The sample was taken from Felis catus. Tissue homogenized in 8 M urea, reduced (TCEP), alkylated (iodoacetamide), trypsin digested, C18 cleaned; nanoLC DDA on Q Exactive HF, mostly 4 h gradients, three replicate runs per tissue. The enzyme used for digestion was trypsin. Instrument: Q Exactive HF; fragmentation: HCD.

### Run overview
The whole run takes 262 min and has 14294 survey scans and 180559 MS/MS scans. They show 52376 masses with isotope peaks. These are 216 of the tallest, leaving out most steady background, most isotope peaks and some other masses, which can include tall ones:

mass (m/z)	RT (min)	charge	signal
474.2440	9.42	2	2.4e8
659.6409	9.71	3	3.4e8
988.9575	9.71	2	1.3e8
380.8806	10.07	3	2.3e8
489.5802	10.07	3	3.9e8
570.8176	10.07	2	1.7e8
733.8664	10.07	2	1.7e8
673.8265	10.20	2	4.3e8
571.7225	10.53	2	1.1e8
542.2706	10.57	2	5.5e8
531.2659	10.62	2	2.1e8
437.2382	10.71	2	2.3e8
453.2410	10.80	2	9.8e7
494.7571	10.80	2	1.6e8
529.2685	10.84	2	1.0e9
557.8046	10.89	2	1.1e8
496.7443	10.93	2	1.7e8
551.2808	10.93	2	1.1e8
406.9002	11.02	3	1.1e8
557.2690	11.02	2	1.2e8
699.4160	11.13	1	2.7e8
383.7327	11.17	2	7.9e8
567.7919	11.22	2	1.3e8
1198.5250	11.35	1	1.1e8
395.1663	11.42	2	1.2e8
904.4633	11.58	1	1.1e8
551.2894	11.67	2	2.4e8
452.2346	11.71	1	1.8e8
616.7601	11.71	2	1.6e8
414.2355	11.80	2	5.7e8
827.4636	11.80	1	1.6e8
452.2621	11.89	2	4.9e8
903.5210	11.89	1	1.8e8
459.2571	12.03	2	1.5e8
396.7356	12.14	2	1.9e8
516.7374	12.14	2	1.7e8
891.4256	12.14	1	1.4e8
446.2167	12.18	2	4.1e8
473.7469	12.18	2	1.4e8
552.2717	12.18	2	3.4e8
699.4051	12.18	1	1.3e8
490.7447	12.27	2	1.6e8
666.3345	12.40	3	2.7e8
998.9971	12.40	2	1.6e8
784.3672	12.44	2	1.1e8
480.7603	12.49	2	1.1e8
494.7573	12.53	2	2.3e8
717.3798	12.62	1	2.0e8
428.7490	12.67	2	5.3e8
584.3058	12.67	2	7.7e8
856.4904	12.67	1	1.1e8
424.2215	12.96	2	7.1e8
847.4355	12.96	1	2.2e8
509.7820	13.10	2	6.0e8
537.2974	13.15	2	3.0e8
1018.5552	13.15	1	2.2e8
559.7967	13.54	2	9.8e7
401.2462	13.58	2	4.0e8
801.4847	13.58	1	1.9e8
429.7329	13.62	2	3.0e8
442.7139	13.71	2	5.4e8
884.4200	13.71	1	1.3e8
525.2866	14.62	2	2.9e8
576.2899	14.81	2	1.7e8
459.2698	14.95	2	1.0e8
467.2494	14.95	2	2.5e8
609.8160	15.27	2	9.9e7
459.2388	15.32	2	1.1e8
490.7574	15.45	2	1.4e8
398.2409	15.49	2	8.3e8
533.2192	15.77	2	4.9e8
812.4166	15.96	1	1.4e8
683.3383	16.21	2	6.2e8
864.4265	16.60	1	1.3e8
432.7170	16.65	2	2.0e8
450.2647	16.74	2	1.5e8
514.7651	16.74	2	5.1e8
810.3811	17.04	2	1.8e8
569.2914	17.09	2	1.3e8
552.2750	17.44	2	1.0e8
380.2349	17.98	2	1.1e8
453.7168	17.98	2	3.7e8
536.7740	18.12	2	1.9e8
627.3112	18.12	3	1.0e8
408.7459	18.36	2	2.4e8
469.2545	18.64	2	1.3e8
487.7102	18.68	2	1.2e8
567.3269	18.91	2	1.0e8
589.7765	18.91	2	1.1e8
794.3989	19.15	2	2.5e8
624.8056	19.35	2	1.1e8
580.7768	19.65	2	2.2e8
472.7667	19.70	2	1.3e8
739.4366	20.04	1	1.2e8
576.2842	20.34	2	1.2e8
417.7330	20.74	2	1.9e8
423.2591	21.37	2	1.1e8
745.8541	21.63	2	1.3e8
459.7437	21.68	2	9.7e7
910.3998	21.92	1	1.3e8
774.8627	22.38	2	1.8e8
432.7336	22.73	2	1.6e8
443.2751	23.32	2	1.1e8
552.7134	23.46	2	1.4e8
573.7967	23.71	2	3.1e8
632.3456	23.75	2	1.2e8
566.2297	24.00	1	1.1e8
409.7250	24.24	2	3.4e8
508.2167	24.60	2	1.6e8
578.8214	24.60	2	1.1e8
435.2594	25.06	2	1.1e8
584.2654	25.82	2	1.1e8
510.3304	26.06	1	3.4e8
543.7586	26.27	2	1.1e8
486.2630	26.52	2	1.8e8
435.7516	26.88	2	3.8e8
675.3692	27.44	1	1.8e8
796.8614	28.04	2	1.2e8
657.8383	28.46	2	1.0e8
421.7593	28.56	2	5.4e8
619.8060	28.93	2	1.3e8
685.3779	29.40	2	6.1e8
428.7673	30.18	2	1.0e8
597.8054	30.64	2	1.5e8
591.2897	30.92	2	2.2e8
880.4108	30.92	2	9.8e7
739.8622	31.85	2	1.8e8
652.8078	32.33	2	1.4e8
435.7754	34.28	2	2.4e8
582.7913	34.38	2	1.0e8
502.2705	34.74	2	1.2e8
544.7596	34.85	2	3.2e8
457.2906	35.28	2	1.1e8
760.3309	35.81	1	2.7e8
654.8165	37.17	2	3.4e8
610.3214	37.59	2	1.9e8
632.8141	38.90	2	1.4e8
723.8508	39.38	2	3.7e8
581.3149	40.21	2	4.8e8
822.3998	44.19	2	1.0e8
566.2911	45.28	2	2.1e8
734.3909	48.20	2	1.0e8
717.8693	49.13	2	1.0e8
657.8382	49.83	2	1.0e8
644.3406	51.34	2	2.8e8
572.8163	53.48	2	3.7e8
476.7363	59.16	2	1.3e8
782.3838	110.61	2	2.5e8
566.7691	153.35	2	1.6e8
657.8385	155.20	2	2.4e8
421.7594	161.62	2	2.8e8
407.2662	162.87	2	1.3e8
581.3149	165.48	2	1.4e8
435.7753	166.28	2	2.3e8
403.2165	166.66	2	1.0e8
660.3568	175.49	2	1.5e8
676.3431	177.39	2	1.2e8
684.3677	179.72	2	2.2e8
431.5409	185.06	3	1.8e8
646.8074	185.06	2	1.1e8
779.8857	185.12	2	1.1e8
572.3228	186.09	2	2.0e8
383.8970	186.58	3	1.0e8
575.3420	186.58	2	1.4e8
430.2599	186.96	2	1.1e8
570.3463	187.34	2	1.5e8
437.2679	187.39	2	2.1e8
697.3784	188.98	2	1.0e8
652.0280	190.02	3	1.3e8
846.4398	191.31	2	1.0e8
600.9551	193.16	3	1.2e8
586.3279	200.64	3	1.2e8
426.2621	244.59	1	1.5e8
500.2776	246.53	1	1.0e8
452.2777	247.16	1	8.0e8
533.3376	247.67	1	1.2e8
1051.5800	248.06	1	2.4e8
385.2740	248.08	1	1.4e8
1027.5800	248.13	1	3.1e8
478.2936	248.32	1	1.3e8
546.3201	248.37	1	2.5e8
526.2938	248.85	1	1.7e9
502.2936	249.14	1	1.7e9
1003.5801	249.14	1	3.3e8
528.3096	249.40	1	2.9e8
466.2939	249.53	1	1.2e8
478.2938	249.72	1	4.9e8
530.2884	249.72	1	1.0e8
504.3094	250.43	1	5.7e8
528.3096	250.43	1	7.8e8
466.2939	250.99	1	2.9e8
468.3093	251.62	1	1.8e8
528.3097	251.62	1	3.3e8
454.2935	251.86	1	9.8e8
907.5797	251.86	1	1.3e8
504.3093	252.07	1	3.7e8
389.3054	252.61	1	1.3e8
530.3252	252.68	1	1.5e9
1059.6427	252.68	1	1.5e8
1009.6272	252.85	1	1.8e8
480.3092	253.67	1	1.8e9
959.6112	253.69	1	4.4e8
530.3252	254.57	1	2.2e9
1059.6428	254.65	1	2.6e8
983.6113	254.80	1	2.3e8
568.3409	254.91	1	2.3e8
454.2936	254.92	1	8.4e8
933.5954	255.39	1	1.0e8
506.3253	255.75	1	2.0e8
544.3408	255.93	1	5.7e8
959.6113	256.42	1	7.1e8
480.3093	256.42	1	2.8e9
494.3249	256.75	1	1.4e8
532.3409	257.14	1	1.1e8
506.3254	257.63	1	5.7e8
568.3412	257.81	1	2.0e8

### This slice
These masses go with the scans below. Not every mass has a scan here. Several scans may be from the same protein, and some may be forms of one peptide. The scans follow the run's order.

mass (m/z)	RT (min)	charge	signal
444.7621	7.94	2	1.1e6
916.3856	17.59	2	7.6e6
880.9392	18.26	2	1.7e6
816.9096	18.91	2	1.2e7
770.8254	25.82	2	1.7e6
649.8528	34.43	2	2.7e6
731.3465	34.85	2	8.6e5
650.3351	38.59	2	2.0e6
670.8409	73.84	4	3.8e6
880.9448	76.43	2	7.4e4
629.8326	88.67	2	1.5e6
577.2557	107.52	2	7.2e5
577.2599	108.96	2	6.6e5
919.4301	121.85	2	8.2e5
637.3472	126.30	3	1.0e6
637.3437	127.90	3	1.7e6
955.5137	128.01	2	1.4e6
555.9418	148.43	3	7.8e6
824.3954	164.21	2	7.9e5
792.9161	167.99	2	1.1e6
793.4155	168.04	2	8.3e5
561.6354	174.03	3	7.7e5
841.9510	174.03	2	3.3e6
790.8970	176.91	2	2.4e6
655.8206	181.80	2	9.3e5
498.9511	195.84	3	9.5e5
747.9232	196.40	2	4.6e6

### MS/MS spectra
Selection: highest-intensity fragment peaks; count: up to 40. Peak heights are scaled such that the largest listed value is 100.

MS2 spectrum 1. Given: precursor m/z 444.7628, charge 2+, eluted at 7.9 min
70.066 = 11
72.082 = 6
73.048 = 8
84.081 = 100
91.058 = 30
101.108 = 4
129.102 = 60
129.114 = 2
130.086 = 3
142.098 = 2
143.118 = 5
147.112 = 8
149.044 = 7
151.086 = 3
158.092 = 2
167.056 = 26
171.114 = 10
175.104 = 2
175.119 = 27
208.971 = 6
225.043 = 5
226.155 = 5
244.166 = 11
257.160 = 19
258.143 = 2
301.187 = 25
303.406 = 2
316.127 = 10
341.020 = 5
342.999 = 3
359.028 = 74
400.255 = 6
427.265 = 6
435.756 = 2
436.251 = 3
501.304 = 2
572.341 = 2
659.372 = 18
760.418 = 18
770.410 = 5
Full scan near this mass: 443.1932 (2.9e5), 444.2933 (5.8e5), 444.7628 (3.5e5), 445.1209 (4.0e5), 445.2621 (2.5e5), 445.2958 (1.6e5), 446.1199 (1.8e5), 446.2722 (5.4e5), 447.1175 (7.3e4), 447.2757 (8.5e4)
Leading candidate: KTSATVGPK
Conf.: very strong
Protein: Histone H2A (H2AX, A0ABI8AED9)
Ions assigned:
70.066,immonium P
72.082,immonium V
84.081,immonium K-NH3
101.108,a1
129.102,y1-H2O
130.086,y1-NH3
147.112,y1
226.155,y2-H2O
244.166,y2
258.143,internal TVG
301.187,y3
400.255,y4
435.756,p-H2O 2+
436.251,p-NH3 2+
501.304,y5
572.341,y6
659.372,y7
760.418,y8

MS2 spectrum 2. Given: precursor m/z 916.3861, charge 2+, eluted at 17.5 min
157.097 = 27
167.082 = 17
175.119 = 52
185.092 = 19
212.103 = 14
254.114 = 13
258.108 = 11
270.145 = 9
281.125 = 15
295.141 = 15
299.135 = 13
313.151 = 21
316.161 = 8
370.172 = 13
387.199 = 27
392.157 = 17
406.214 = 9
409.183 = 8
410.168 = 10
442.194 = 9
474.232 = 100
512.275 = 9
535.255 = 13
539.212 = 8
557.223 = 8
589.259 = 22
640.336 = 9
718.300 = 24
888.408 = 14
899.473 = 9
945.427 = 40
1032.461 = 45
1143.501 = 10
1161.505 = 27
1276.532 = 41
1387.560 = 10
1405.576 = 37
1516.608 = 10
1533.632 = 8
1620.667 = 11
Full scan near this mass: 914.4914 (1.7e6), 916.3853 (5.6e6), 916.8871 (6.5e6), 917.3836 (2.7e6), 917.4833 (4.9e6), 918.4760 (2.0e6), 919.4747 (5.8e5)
Leading candidate: GGPSQEDESGGIEDSPDR
Conf.: very strong
Protein: FERM domain-containing protein (EPB41L1, A0ABI7ZQX0)
Ions assigned:
157.097,internal PS-CO
167.082,internal PS-H2O
175.119,y1
185.092,internal PS
212.103,b3
258.108,internal QE
281.125,b4-H2O
295.141,internal PSQ-H2O
299.135,b4
313.151,internal PSQ
370.172,y3-NH3
387.199,y3
409.183,b5-H2O
410.168,b5-NH3
442.194,internal PSQE
474.232,y4
539.212,b6-NH3
557.223,internal PSQED
589.259,y5
718.300,y6
888.408,y8
945.427,y9
1032.461,y10
1143.501,y11-H2O
1161.505,y11
1276.532,y12
1387.560,y13-H2O
1405.576,y13
1516.608,y14-NH3
1533.632,y14
1620.667,y15

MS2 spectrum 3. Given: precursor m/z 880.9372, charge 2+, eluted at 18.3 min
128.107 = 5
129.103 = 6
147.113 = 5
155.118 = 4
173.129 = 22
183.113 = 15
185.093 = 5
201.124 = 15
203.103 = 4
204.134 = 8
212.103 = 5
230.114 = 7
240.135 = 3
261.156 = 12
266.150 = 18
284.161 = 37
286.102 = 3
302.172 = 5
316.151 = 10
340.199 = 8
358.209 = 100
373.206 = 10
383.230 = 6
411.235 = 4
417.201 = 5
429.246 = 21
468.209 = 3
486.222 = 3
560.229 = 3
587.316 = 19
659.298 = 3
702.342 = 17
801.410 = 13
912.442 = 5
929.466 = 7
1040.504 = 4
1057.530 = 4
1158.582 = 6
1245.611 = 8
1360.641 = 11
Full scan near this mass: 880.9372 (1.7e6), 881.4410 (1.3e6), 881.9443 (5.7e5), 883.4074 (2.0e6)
Leading candidate: VTTVDSTQQVDGTAPGGK
Conf.: very strong
Protein: a variant or close relative of FERM domain-containing protein (EPB41L1, A0ABI7ZQX0)
Ions assigned:
129.103,y1-H2O
147.113,y1
173.129,a2
183.113,b2-H2O
185.093,internal TT-H2O
201.124,b2
203.103,internal TT
204.134,y2
212.103,internal PGG
230.114,internal TQ
261.156,y3
284.161,b3-H2O
302.172,b3
316.151,internal TVD
340.199,y4-H2O
358.209,y4
383.230,b4-H2O
417.201,internal TTVD
429.246,y5
587.316,y7
702.342,y8
801.410,y9
912.442,y10-NH3
929.466,y10
1040.504,y11-NH3
1057.530,y11
1158.582,y12
1245.611,y13
1360.641,y14

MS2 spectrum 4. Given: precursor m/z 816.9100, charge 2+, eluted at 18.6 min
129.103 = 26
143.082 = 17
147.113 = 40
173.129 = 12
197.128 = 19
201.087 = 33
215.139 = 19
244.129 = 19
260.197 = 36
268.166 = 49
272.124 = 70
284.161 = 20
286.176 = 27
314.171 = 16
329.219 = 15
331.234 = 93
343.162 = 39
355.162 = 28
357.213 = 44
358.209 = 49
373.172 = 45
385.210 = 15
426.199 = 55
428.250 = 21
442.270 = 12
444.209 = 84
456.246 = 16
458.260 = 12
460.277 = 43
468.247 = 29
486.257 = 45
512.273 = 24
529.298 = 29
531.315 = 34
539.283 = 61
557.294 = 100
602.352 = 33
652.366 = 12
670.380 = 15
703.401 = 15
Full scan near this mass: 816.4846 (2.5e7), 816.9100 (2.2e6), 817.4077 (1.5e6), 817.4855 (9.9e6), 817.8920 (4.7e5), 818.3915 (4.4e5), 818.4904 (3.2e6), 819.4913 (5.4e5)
Leading candidate: DATGDQVTKDAAEAIK
Conf.: strong
Ions assigned:
129.103,y1-H2O
147.113,y1
260.197,y2
272.124,internal AAE
314.171,internal EAI
329.219,internal VTK
331.234,y3
343.162,internal DQV
385.210,internal AEAI
442.270,y4-H2O
444.209,internal DQVT
460.277,y4
531.315,y5
602.352,y6

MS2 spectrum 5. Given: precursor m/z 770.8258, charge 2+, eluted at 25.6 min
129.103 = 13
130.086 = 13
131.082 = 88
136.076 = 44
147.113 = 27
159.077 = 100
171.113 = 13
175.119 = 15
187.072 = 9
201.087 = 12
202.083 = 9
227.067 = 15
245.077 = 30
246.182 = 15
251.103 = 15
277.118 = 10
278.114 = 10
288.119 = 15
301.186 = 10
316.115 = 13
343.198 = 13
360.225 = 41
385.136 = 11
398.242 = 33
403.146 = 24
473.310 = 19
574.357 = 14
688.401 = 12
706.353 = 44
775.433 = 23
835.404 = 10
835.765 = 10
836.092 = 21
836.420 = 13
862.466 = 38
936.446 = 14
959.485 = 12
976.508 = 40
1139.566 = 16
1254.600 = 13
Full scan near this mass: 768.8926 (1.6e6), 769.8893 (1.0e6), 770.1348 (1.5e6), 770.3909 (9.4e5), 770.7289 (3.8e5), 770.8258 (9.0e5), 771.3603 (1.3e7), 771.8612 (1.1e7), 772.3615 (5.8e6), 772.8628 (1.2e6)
Leading candidate: ADSSDETEPSFAER
Conf.: strong
Protein: FERM domain-containing protein (EPB41L1, A0ABI7ZQX0)
Ions assigned:
159.077,a2
175.119,y1
187.072,b2
706.353,y6
835.404,y7
936.446,y8
Another precursor seems to contribute: SAEDYNSSNTLNVK (2+), giving y1 147.113, y2 246.182, b3 288.119, y3 360.225, b4 403.146, y4 473.310, y5 574.357, y6 688.401, y7 775.433, y8 862.466, y9 976.508, y10 1139.566, y11 1254.600

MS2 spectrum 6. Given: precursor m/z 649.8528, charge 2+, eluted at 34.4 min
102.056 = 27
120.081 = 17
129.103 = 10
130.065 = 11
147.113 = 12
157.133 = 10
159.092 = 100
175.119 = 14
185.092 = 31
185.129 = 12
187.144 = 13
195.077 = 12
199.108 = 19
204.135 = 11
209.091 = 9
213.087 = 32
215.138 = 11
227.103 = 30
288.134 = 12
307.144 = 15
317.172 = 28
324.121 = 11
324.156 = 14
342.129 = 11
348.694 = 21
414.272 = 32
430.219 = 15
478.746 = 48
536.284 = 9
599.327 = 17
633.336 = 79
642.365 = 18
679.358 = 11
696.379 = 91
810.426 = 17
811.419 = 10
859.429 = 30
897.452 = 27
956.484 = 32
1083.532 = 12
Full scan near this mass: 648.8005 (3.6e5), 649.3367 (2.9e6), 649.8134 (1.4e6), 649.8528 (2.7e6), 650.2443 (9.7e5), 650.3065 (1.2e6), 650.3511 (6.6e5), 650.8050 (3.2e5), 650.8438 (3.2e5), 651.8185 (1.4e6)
Leading candidate: IATENGAPMPLGK
Conf.: strong
Protein: Synaptic vesicle 2-related protein (SVOP, A0ABI8AD75)
Ions assigned:
102.056,immonium E
129.103,y1-H2O
147.113,y1
157.133,a2
185.129,b2
204.135,y2
348.694,y7-NH3 2+
414.272,y4
642.365,y6
696.379,y7-NH3
Another precursor seems to contribute: ITWSNPPAQGAR (2+), giving y1 175.119, b2 215.138, y6 599.327, y8 810.426, y9 897.452, y10 1083.532

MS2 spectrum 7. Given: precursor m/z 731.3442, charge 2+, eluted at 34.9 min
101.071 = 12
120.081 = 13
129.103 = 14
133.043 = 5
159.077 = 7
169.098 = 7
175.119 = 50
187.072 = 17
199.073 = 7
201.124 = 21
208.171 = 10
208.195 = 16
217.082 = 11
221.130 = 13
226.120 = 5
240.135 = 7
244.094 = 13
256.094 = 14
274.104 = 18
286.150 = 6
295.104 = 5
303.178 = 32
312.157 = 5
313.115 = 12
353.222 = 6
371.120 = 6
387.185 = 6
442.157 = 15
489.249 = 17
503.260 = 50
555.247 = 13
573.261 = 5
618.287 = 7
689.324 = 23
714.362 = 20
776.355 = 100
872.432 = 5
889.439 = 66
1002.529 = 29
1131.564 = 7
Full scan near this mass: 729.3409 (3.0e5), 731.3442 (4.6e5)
Leading candidate: ADGSELISADAEQR
Conf.: very strong
Protein: Peroxisomal biogenesis factor 5 like (PEX5L, A0ABI7YIV9)
Ions assigned:
101.071,immonium Q
159.077,a2
175.119,y1
187.072,b2
199.073,internal SE-H2O
201.124,internal IS
217.082,internal SE
244.094,b3
256.094,internal GSE-H2O
274.104,internal GSE
286.150,y2-NH3
303.178,y2
313.115,b4-H2O
387.185,internal GSEL
442.157,b5-H2O
503.260,y4
555.247,b6-H2O
573.261,b6
618.287,y5
689.324,y6
776.355,y7
889.439,y8
1002.529,y9
1131.564,y10

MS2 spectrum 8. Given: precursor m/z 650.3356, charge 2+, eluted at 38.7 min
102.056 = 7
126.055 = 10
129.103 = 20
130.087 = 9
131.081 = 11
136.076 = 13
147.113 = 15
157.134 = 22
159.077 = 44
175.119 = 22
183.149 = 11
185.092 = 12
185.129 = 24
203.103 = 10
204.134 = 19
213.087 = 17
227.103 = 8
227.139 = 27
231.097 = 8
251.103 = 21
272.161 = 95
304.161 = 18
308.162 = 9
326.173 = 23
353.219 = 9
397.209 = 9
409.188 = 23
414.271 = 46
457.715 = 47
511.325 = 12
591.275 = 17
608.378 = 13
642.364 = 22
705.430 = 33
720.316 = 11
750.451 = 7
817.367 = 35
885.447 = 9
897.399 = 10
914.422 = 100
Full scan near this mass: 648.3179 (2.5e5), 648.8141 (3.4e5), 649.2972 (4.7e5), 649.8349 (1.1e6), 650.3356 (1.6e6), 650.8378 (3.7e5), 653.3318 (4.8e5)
Relative to scan 6, the neutral mass is about 0.97 Da heavier. Recurring here: that scan's b2, y1, y2, y4 and y6.
Leading candidate: IATEN[Deamidated]GAPMPLGK
Conf.: strong
Protein: Synaptic vesicle 2-related protein (SVOP, A0ABI8AD75)
Ions assigned:
102.056,immonium E
129.103,y1-H2O
130.087,y1-NH3
147.113,y1
157.134,a2
185.129,b2
204.134,y2
397.209,b4-H2O
414.271,y4
642.364,y6
885.447,y9
Another precursor seems to contribute: SALLPPEASEER (2+), giving b2 159.077, y1 175.119, b3 272.161, y2 304.161, y5 591.275, y6 720.316, y7 817.367, y8 914.422

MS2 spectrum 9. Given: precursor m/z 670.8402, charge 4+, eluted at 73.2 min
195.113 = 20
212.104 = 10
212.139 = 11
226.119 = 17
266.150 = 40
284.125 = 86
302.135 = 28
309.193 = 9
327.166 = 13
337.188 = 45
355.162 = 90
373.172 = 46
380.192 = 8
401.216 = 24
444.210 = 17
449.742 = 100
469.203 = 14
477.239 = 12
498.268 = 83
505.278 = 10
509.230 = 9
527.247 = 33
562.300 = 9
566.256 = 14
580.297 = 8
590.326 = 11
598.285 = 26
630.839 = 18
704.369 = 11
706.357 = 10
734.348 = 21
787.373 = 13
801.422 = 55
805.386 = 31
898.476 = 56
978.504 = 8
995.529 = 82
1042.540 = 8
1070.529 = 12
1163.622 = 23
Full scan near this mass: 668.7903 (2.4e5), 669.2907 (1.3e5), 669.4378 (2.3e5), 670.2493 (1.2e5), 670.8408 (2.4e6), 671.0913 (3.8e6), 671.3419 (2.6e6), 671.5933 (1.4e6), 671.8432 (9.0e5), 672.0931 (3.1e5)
Leading candidate: [Acetyl]-SATAATAPPAAPAGEGGPPAPPPNLTSNR
Conf.: strong
Protein: V-SNARE coiled-coil homology domain-containing protein (VAMP2, A0ABI8AIW0)
Ions assigned:
195.113,internal PP
212.104,internal PN
226.119,internal PAG
266.150,internal APP
284.125,b3-H2O
302.135,b3
337.188,internal APPA
355.162,b4-H2O
373.172,b4
401.216,y7 2+
444.210,b5
449.742,y8 2+
469.203,internal PAGEGG
477.239,y4
498.268,y9 2+
505.278,internal PPAAPA
527.247,b6-H2O
590.326,y5
598.285,b7-H2O
630.839,y12 2+
704.369,y6
801.422,y7
898.476,y8
978.504,y9-NH3
995.529,y9
1163.622,y11

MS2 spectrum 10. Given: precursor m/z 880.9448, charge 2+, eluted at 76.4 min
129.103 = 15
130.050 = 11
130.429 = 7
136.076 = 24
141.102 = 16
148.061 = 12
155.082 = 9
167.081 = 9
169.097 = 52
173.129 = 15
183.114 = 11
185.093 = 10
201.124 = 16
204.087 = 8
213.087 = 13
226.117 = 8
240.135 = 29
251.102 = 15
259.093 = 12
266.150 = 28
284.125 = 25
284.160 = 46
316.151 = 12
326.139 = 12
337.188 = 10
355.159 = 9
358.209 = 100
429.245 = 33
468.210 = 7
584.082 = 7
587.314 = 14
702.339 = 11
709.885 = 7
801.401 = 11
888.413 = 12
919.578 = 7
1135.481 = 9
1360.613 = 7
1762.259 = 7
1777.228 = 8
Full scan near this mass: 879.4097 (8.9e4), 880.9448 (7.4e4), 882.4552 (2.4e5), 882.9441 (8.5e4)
The same precursor as scan 3, but 58 min later. Recurring here: scan 3's b2, y4, y5, y7, y8, y9 and y14.
Leading candidate: VTTVDSTQQVDGTAPGGK
Conf.: strong
Protein: a variant or close relative of FERM domain-containing protein (EPB41L1, A0ABI7ZQX0)
Ions assigned:
129.103,y1-H2O
173.129,a2
183.114,b2-H2O
201.124,b2
226.117,internal APG
284.160,b3-H2O
316.151,internal TVD
358.209,y4
429.245,y5
587.314,y7
702.339,y8
801.401,y9
1360.613,y14

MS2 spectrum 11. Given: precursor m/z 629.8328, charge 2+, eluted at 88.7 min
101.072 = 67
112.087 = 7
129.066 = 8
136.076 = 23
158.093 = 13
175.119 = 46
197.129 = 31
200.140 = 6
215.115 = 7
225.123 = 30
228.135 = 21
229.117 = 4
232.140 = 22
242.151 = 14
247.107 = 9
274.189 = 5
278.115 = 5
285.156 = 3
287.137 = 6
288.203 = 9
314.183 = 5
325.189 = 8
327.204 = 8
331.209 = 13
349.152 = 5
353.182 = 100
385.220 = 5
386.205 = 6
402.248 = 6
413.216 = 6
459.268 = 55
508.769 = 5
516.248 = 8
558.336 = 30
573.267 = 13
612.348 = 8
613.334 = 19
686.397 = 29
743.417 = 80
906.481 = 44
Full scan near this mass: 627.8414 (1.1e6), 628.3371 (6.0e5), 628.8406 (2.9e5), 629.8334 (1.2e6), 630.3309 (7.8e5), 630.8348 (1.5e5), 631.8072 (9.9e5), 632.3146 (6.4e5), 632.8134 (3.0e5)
Leading candidate: [Gln->pyro-Glu]-QLQYGGAVGAVGR
Conf.: very strong
Protein: Toll interacting protein (TOLLIP, A0ABI7W756)
Ions assigned:
101.072,immonium Q
112.087,immonium R-NH3
129.066,internal GA
136.076,immonium Y
158.093,y1-NH3
175.119,y1
197.129,a2
215.115,y2-NH3
225.123,b2
228.135,internal GAV
232.140,y2
242.151,internal LQ
278.115,internal YGG
285.156,internal GGAV
314.183,y3-NH3
325.189,a3
327.204,internal VGAV
331.209,y3
349.152,internal QYG
353.182,b3
385.220,y4-NH3
402.248,y4
459.268,y5
516.248,b4
558.336,y6
573.267,b5
612.348,y7-NH3
686.397,y8
743.417,y9
906.481,y10

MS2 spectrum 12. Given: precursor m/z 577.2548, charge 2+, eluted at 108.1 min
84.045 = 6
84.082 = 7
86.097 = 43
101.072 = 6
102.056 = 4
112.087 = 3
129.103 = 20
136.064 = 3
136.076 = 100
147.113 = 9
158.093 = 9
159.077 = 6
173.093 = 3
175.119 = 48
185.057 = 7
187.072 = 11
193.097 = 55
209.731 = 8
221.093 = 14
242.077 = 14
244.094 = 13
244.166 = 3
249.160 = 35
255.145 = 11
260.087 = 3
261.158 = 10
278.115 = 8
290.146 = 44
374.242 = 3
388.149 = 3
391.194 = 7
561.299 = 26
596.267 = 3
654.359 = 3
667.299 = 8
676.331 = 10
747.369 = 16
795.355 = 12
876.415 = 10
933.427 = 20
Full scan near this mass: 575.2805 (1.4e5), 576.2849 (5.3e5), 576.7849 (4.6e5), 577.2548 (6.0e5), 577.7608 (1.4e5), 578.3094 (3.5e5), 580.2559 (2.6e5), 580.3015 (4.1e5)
Leading candidate: GYGEADGLSER
Conf.: very strong
Protein: FERM domain-containing protein (EPB41L1, A0ABI7ZQX0)
Ions assigned:
84.045,immonium E-H2O
86.097,immonium L/I
102.056,immonium E
112.087,immonium R-NH3
136.076,immonium Y
158.093,y1-NH3
159.077,internal GE-CO
175.119,y1
187.072,internal GE
193.097,a2
221.093,b2
244.094,internal ADG
278.115,b3
391.194,y3
561.299,y5
676.331,y6
747.369,y7
876.415,y8
933.427,y9

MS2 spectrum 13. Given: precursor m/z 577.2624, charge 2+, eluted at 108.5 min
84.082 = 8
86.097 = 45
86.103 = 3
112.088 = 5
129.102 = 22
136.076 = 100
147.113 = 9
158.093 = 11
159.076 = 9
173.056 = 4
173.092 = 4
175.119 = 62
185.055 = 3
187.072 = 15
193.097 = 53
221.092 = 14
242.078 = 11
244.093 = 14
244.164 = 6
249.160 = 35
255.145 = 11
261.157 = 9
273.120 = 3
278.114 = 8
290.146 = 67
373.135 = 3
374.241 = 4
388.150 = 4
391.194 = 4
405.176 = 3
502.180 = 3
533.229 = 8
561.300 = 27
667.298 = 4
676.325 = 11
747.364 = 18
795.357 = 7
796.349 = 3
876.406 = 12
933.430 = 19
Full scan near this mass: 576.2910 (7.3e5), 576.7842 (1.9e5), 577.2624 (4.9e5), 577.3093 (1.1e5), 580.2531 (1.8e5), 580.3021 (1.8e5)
The same precursor as scan 12 and at about the same time. The peaks in common include scan 12's b3, y1, y3, y5, y6, y7, y8 and y9.
Leading candidate: GYGEADGLSER
Conf.: very strong
Protein: FERM domain-containing protein (EPB41L1, A0ABI7ZQX0)
Ions assigned:
86.097,immonium L/I
112.088,immonium R-NH3
136.076,immonium Y
158.093,y1-NH3
159.076,internal GE-CO
173.056,internal DG
175.119,y1
187.072,internal GE
193.097,a2
221.092,b2
244.093,internal ADG
278.114,b3
373.135,internal GEAD
391.194,y3
561.300,y5
676.325,y6
747.364,y7
876.406,y8
933.430,y9

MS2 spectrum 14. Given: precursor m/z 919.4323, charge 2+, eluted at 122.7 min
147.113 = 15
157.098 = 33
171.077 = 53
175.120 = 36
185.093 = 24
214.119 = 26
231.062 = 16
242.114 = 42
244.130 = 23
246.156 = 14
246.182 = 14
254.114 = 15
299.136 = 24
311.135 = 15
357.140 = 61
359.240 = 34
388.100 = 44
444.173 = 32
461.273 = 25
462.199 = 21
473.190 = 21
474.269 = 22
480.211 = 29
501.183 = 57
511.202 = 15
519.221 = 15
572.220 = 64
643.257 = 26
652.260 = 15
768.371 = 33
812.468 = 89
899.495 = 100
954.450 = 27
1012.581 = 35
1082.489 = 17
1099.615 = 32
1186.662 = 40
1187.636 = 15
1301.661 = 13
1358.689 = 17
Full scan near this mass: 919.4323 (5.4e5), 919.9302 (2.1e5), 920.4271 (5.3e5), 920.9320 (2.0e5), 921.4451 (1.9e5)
Leading candidate: [Gln->pyro-Glu]-QPSPSGDSSLSPLQDLAR
Conf.: strong
Protein: Protein phosphatase 1 regulatory subunit 14 (PPP1R14A, A0ABI7X2V1)
Ions assigned:
157.098,internal PS-CO
175.120,y1
185.093,internal PS
242.114,internal PSG
246.156,y2
357.140,internal PSGD
359.240,y3
444.173,internal PSGDS
462.199,b5-H2O
474.269,y4
480.211,b5
519.221,b6-H2O
652.260,b7
812.468,y7
899.495,y8
1012.581,y9
1099.615,y10
1186.662,y11
1301.661,y12
1358.689,y13

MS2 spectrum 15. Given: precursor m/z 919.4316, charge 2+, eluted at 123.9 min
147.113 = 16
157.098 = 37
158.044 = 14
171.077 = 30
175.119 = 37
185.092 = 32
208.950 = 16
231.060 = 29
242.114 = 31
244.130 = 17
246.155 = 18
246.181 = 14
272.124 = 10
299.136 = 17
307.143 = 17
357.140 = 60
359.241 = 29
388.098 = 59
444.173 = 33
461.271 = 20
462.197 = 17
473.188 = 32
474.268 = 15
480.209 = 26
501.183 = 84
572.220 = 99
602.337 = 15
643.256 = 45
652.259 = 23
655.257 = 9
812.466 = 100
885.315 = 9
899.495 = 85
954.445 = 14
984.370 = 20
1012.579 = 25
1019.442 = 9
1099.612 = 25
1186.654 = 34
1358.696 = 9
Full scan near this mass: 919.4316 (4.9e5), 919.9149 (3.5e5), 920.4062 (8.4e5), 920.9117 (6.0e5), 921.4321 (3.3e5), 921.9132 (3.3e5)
The same precursor as scan 14. The peaks in common include that scan's y3, y4, y7, y8, y9, y10, y11 and y13.
Leading candidate: [Gln->pyro-Glu]-QPSPSGDSSLSPLQDLAR
Conf.: strong
Protein: Protein phosphatase 1 regulatory subunit 14 (PPP1R14A, A0ABI7X2V1)
Ions assigned:
175.119,y1
242.114,internal PSG
246.155,y2
272.124,internal SPS
357.140,internal PSGD
359.241,y3
444.173,internal PSGDS
462.197,b5-H2O
474.268,y4
480.209,b5
652.259,b7
812.466,y7
899.495,y8
1012.579,y9
1099.612,y10
1186.654,y11
1358.696,y13

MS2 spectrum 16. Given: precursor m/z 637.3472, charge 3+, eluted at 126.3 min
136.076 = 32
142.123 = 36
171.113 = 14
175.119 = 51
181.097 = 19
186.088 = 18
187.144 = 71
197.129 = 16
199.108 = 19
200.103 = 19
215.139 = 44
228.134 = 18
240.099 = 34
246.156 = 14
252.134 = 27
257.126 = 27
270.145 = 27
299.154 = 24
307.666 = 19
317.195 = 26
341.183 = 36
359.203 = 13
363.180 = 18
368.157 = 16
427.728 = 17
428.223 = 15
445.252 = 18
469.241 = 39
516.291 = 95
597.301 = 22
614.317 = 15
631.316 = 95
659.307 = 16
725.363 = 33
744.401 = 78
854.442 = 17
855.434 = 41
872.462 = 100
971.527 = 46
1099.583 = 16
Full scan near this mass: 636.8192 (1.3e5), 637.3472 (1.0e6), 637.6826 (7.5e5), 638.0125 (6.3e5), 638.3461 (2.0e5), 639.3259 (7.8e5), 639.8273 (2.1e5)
Leading candidate: ITPTAAQQQVQLDAQAAR
Conf.: very strong
Protein: Toll interacting protein (TOLLIP, A0ABI7W756)
Ions assigned:
171.113,internal TP-CO
175.119,y1
181.097,internal TP-H2O
187.144,a2
197.129,b2-H2O
199.108,internal TP
200.103,internal AQ
215.139,b2
228.134,internal QV
246.156,y2
252.134,internal PTA-H2O
257.126,internal QQ
270.145,internal PTA
317.195,y3
341.183,internal PTAA
427.728,y8-H2O 2+
428.223,y4-NH3
445.252,y4
469.241,internal PTAAQ
516.291,y5
597.301,internal PTAAQQ
614.317,y11 2+
631.316,y6
744.401,y7
854.442,y8-H2O
855.434,y8-NH3
872.462,y8
971.527,y9
1099.583,y10

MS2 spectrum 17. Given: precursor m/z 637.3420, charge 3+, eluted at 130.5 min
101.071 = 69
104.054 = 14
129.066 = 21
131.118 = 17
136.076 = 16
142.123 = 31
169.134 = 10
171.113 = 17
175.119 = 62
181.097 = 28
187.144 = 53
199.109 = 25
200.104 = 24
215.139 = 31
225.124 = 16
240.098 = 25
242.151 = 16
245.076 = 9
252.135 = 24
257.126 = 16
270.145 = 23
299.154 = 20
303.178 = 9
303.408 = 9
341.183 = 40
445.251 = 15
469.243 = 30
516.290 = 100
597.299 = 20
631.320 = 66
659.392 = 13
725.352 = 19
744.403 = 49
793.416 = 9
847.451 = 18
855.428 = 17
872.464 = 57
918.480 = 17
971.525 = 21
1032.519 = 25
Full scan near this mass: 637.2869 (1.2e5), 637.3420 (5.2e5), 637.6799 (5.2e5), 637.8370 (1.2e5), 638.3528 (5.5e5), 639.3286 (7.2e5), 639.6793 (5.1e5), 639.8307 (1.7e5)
Same precursor as scan 16, but 4 min later. The peaks in common include that scan's b2, y1, y4, y5, y6, y7, y8 and y9.
Leading candidate: ITPTAAQQQVQLDAQAAR
Conf.: strong
Protein: Toll interacting protein (TOLLIP, A0ABI7W756)
Ions assigned:
101.071,immonium Q
171.113,internal TP-CO
175.119,y1
181.097,internal TP-H2O
187.144,a2
199.109,internal TP
200.104,internal AQ
215.139,b2
242.151,internal QL
252.135,internal PTA-H2O
257.126,internal QQ
270.145,internal PTA
341.183,internal PTAA
445.251,y4
469.243,internal PTAAQ
516.290,y5
597.299,internal PTAAQQ
631.320,y6
744.403,y7
793.416,b8-H2O
855.428,y8-NH3
872.464,y8
971.525,y9

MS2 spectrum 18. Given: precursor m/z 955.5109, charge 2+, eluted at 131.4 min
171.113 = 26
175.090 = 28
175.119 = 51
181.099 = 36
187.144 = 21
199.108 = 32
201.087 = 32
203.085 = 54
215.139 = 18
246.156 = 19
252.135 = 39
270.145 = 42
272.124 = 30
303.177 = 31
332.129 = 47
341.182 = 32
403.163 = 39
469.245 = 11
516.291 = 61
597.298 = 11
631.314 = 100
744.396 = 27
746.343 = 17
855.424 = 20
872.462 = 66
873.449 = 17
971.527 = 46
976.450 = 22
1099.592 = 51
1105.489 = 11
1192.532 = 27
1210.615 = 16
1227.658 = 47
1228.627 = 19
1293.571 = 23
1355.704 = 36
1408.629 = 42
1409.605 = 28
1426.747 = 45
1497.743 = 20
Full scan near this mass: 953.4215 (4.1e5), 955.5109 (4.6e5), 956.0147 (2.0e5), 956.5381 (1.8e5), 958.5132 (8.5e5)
Same neutral mass as scan 17, at another charge. Recurring here: that scan's b2, y1, y5, y6, y7, y8 and y9.
Leading candidate: ITPTAAQQQVQLDAQAAR
Conf.: very strong
Protein: Toll interacting protein (TOLLIP, A0ABI7W756)
Ions assigned:
171.113,internal TP-CO
175.119,y1
181.099,internal TP-H2O
187.144,a2
199.108,internal TP
215.139,b2
246.156,y2
252.135,internal PTA-H2O
270.145,internal PTA
341.182,internal PTAA
516.291,y5
597.298,internal PTAAQQ
631.314,y6
744.396,y7
855.424,y8-NH3
872.462,y8
971.527,y9
1099.592,y10
1210.615,y11-NH3
1227.658,y11
1355.704,y12
1426.747,y13

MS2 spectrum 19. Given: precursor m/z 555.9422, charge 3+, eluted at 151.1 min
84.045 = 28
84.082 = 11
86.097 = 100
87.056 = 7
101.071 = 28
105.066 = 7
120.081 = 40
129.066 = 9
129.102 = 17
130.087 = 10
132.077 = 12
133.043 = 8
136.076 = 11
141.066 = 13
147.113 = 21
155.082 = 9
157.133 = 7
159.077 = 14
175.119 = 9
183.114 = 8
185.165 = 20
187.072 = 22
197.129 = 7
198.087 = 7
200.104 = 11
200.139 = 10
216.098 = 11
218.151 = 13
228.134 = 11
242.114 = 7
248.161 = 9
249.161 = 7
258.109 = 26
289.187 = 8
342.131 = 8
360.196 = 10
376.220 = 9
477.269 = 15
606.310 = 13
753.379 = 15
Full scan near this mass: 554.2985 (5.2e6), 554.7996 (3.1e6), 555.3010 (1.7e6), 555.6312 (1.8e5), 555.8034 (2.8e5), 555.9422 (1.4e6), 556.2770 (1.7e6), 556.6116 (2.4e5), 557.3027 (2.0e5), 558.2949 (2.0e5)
Leading candidate: ADALQAGASQFETSAAK
Conf.: very strong
Protein: V-SNARE coiled-coil homology domain-containing protein (VAMP2, A0ABI8AIW0)
Ions assigned:
84.045,immonium E-H2O
84.082,immonium K-NH3
86.097,immonium L/I
101.071,immonium Q
120.081,immonium F
129.066,internal AG
129.102,y1-H2O
130.087,y1-NH3
147.113,y1
159.077,a2
187.072,b2
198.087,internal SQ-H2O
200.104,internal QA
200.139,y2-H2O
216.098,internal SQ
218.151,y2
258.109,b3
289.187,y3
376.220,y4
477.269,y5
606.310,y6
753.379,y7

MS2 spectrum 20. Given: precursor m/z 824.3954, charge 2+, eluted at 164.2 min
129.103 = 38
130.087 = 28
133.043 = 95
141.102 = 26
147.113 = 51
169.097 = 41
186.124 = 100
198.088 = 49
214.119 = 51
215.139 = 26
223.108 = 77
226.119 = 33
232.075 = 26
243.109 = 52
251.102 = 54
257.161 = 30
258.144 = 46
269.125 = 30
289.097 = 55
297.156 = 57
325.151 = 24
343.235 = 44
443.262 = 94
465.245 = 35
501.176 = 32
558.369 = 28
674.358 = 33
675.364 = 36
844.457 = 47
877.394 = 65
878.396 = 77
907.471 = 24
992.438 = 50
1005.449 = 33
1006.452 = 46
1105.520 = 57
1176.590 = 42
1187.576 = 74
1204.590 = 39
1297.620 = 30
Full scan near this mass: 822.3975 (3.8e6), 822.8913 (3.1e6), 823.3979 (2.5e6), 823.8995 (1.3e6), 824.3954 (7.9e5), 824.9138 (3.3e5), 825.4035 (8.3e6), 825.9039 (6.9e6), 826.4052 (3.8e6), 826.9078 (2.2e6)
Leading candidate: GAC[Carbamidomethyl]ATPDMPQFEPVK
Conf.: strong
Protein: FERM domain-containing protein (EPB41L1, A0ABI7ZQX0)
Ions assigned:
129.103,y1-H2O
130.087,y1-NH3
133.043,immonium C(cam)
147.113,y1
289.097,b3
343.235,y3
844.457,y7
1187.576,y10

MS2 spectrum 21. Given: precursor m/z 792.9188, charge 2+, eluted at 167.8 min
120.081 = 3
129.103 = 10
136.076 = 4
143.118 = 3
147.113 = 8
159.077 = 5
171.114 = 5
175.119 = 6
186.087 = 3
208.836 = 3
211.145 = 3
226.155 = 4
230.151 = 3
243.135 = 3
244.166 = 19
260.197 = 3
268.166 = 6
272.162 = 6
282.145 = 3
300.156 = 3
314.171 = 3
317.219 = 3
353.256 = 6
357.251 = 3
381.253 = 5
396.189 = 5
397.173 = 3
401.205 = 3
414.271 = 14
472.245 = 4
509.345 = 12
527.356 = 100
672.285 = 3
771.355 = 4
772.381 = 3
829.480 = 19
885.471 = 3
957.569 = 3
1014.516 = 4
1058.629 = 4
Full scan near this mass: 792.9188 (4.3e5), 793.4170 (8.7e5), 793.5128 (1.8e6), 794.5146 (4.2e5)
Leading candidate: TGLEAVELDDGAAVPK
Conf.: very strong
Protein: Synaptic vesicle 2-related protein (SVOP, A0ABI8AD75)
Ions assigned:
129.103,y1-H2O
147.113,y1
159.077,b2
226.155,y2-H2O
244.166,y2
268.166,internal AVP
272.162,b3
282.145,internal GLE-H2O
300.156,internal GLE
314.171,internal LEA
401.205,b4
414.271,y4
472.245,b5
772.381,y8
885.471,y9
1014.516,y10

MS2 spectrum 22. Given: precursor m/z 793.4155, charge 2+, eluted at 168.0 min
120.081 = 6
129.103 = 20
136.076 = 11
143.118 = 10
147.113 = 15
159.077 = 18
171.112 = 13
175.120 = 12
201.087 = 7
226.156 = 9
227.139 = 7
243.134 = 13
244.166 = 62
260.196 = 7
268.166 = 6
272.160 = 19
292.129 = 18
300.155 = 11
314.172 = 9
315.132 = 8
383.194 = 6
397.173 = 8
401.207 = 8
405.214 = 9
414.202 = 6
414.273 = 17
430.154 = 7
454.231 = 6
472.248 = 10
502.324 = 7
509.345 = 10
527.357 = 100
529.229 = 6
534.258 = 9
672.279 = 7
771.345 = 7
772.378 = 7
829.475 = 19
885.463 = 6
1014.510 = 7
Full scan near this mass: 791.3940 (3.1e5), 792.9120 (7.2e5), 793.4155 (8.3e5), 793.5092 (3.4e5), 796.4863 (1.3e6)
Leading candidate: TGLEAVELDDGAAVPK with an M+1 precursor
Conf.: very strong
Protein: Synaptic vesicle 2-related protein (SVOP, A0ABI8AD75)
Ions assigned:
129.103,y1-H2O
147.113,y1
159.077,b2
226.156,y2-H2O
227.139,y2-NH3
244.166,y2
268.166,internal AVP
272.160,b3
300.155,internal GLE
314.172,internal LEA
315.132,internal DGAA
383.194,b4-H2O
401.207,b4
414.273,y4
454.231,b5-H2O
472.248,b5
772.378,y8
885.463,y9
1014.510,y10

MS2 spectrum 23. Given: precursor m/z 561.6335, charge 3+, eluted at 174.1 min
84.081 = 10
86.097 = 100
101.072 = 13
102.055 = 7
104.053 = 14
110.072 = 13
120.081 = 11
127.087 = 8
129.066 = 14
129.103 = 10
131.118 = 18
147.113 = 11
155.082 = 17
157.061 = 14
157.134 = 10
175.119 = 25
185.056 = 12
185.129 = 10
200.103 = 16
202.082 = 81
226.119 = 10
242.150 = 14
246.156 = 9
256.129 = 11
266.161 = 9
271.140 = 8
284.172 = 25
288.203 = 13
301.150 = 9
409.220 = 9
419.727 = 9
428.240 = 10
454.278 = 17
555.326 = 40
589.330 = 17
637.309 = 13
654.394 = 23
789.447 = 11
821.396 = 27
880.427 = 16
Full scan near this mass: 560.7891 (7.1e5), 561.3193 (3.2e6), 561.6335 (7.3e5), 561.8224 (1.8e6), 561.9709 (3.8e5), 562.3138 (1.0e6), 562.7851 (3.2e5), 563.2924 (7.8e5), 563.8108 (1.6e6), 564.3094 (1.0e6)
Leading candidate: GAAAMIPGPQTVATEIR
Conf.: strong
Protein: FERM domain-containing protein (EPB41L1, A0ABI7ZQX0)
Ions assigned:
86.097,immonium L/I
101.072,a2
102.055,immonium E
104.053,immonium M
129.066,b2
175.119,y1
200.103,b3
271.140,b4
288.203,y2
589.330,y5
789.447,y7

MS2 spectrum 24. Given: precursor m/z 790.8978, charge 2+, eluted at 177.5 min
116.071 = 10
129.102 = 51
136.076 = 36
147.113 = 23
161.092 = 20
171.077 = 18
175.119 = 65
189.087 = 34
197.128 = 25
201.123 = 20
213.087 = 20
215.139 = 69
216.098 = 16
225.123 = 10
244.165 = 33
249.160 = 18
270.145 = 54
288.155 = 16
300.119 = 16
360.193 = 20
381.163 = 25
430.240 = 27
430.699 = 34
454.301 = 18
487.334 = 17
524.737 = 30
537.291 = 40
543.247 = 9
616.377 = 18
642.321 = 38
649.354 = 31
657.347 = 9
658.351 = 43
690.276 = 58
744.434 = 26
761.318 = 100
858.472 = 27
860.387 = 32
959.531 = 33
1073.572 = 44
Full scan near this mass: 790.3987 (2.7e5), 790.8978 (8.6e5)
Leading candidate: none found

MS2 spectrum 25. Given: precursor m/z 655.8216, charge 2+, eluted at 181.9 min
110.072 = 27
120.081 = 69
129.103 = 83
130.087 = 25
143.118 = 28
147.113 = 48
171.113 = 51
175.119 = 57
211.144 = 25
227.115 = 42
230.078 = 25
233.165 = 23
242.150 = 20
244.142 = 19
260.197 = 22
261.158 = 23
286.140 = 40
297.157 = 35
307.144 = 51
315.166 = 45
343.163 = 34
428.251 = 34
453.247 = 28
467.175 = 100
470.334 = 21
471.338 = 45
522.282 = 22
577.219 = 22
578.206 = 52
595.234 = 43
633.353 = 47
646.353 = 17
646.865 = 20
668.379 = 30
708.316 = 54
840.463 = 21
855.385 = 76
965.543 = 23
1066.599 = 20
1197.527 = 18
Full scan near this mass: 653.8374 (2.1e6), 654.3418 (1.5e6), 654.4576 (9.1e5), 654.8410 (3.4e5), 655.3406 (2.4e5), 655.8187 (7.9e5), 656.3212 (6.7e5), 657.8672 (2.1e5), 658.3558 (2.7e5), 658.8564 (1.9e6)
Leading candidate: LGDGLFLQC[Carbamidomethyl]C[Carbamidomethyl]K
Conf.: very strong
Protein: Isocitrate dehydrogenase [NAD] subunit, mitochondrial (IDH3G, A0ABI7VT04)
Ions assigned:
120.081,immonium F
129.103,y1-H2O
130.087,y1-NH3
143.118,a2
147.113,y1
171.113,b2
230.078,internal GDG
233.165,internal LF-CO
242.150,internal LQ
261.158,internal LF
286.140,b3
307.144,y2
315.166,a4
343.163,b4
467.175,y3
577.219,y4-H2O
578.206,y4-NH3
595.234,y4
708.316,y5
855.385,y6

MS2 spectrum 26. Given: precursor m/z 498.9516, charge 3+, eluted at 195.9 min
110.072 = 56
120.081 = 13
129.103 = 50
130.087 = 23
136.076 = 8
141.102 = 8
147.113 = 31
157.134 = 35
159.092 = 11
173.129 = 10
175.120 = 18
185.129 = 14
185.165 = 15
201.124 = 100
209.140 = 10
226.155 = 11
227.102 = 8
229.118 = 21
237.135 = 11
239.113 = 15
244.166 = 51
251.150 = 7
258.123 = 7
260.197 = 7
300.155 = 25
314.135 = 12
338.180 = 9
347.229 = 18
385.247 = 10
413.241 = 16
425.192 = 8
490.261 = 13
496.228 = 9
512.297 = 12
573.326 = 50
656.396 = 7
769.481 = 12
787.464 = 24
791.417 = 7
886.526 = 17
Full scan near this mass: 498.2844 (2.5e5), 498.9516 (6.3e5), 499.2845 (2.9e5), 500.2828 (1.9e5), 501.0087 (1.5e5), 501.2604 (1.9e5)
Leading candidate: IAWTHVTIPESLK
Conf.: very strong
Protein: Toll interacting protein (TOLLIP, A0ABI7W756)
Ions assigned:
110.072,immonium H
129.103,y1-H2O
130.087,y1-NH3
147.113,y1
157.134,a2
159.092,immonium W
185.129,b2
260.197,y2
314.135,internal PES
338.180,internal THV
347.229,y3
425.192,internal WTH
496.228,internal AWTH
512.297,y9 2+
573.326,y5
787.464,y7
791.417,b7-H2O
886.526,y8

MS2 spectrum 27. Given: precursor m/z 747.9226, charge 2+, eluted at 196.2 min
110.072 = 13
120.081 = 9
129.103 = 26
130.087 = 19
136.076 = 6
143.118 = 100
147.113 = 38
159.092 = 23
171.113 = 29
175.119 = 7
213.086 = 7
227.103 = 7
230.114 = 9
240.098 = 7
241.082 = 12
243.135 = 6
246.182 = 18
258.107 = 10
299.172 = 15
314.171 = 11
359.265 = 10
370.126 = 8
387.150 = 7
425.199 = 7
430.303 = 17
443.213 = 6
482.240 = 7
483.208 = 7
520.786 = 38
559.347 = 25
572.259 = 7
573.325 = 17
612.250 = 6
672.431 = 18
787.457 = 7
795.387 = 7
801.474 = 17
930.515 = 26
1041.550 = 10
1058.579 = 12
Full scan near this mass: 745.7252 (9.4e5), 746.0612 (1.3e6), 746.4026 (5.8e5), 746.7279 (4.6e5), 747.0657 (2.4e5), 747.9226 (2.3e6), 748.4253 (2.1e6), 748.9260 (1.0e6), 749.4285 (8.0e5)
Same neutral mass as scan 26, at another charge and at about the same time. Recurring here: that scan's y1, y5 and y7.
Leading candidate: IAWTHVTIPESLK
Conf.: strong
Protein: Toll interacting protein (TOLLIP, A0ABI7W756)
Ions assigned:
110.072,immonium H
129.103,y1-H2O
130.087,y1-NH3
147.113,y1
159.092,immonium W
573.325,y5
787.457,y7

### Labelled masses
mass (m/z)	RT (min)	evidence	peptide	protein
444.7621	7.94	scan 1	KTSATVGPK	H2AX
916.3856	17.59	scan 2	GGPSQEDESGGIEDSPDR	EPB41L1
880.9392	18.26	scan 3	VTTVDSTQQVDGTAPGGK	a variant or close relative of EPB41L1
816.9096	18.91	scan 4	DATGDQVTKDAAEAIK	-
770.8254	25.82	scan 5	ADSSDETEPSFAER	EPB41L1
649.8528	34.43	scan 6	IATENGAPMPLGK	SVOP
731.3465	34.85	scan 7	ADGSELISADAEQR	PEX5L
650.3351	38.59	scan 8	IATEN[Deamidated]GAPMPLGK	SVOP
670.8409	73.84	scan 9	[Acetyl]-SATAATAPPAAPAGEGGPPAPPPNLTSNR	VAMP2
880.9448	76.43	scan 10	VTTVDSTQQVDGTAPGGK	a variant or close relative of EPB41L1
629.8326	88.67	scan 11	[Gln->pyro-Glu]-QLQYGGAVGAVGR	TOLLIP
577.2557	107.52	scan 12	GYGEADGLSER	EPB41L1
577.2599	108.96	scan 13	GYGEADGLSER	EPB41L1
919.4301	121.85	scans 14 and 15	[Gln->pyro-Glu]-QPSPSGDSSLSPLQDLAR	PPP1R14A
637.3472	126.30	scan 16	ITPTAAQQQVQLDAQAAR	TOLLIP
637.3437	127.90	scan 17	ITPTAAQQQVQLDAQAAR	TOLLIP
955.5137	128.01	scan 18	ITPTAAQQQVQLDAQAAR	TOLLIP
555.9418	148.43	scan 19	ADALQAGASQFETSAAK	VAMP2
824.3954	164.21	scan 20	GAC[Carbamidomethyl]ATPDMPQFEPVK	EPB41L1
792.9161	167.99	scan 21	TGLEAVELDDGAAVPK	SVOP
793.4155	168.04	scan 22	TGLEAVELDDGAAVPK with an M+1 precursor	SVOP
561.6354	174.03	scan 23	GAAAMIPGPQTVATEIR	EPB41L1
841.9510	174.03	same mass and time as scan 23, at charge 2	GAAAMIPGPQTVATEIR	EPB41L1
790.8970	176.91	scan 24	not assigned	-
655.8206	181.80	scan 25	LGDGLFLQC[Carbamidomethyl]C[Carbamidomethyl]K	IDH3G
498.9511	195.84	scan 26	IAWTHVTIPESLK	TOLLIP
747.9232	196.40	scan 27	IAWTHVTIPESLK	TOLLIP

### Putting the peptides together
- Scans 2, 3, 5, 10, 12, 13, 20 and 23: 6 peptides of FERM domain-containing protein (EPB41L1, A0ABI7ZQX0) or of its close relatives.
- Scans 6, 8, 21 and 22: 2 peptides of Synaptic vesicle 2-related protein (SVOP, A0ABI8AD75). These scans cover residues 43-58 and 281-293 of its 595 residues.
- Scans 9 and 19: 2 peptides of V-SNARE coiled-coil homology domain-containing protein (VAMP2, A0ABI8AIW0). These scans cover residues 28-56 and 93-109 of its 142 residues.
- Scans 11, 16, 17, 18, 26 and 27: 3 peptides of Toll interacting protein (TOLLIP, A0ABI7W756). These scans cover residues 24-54 and 131-143 of its 274 residues.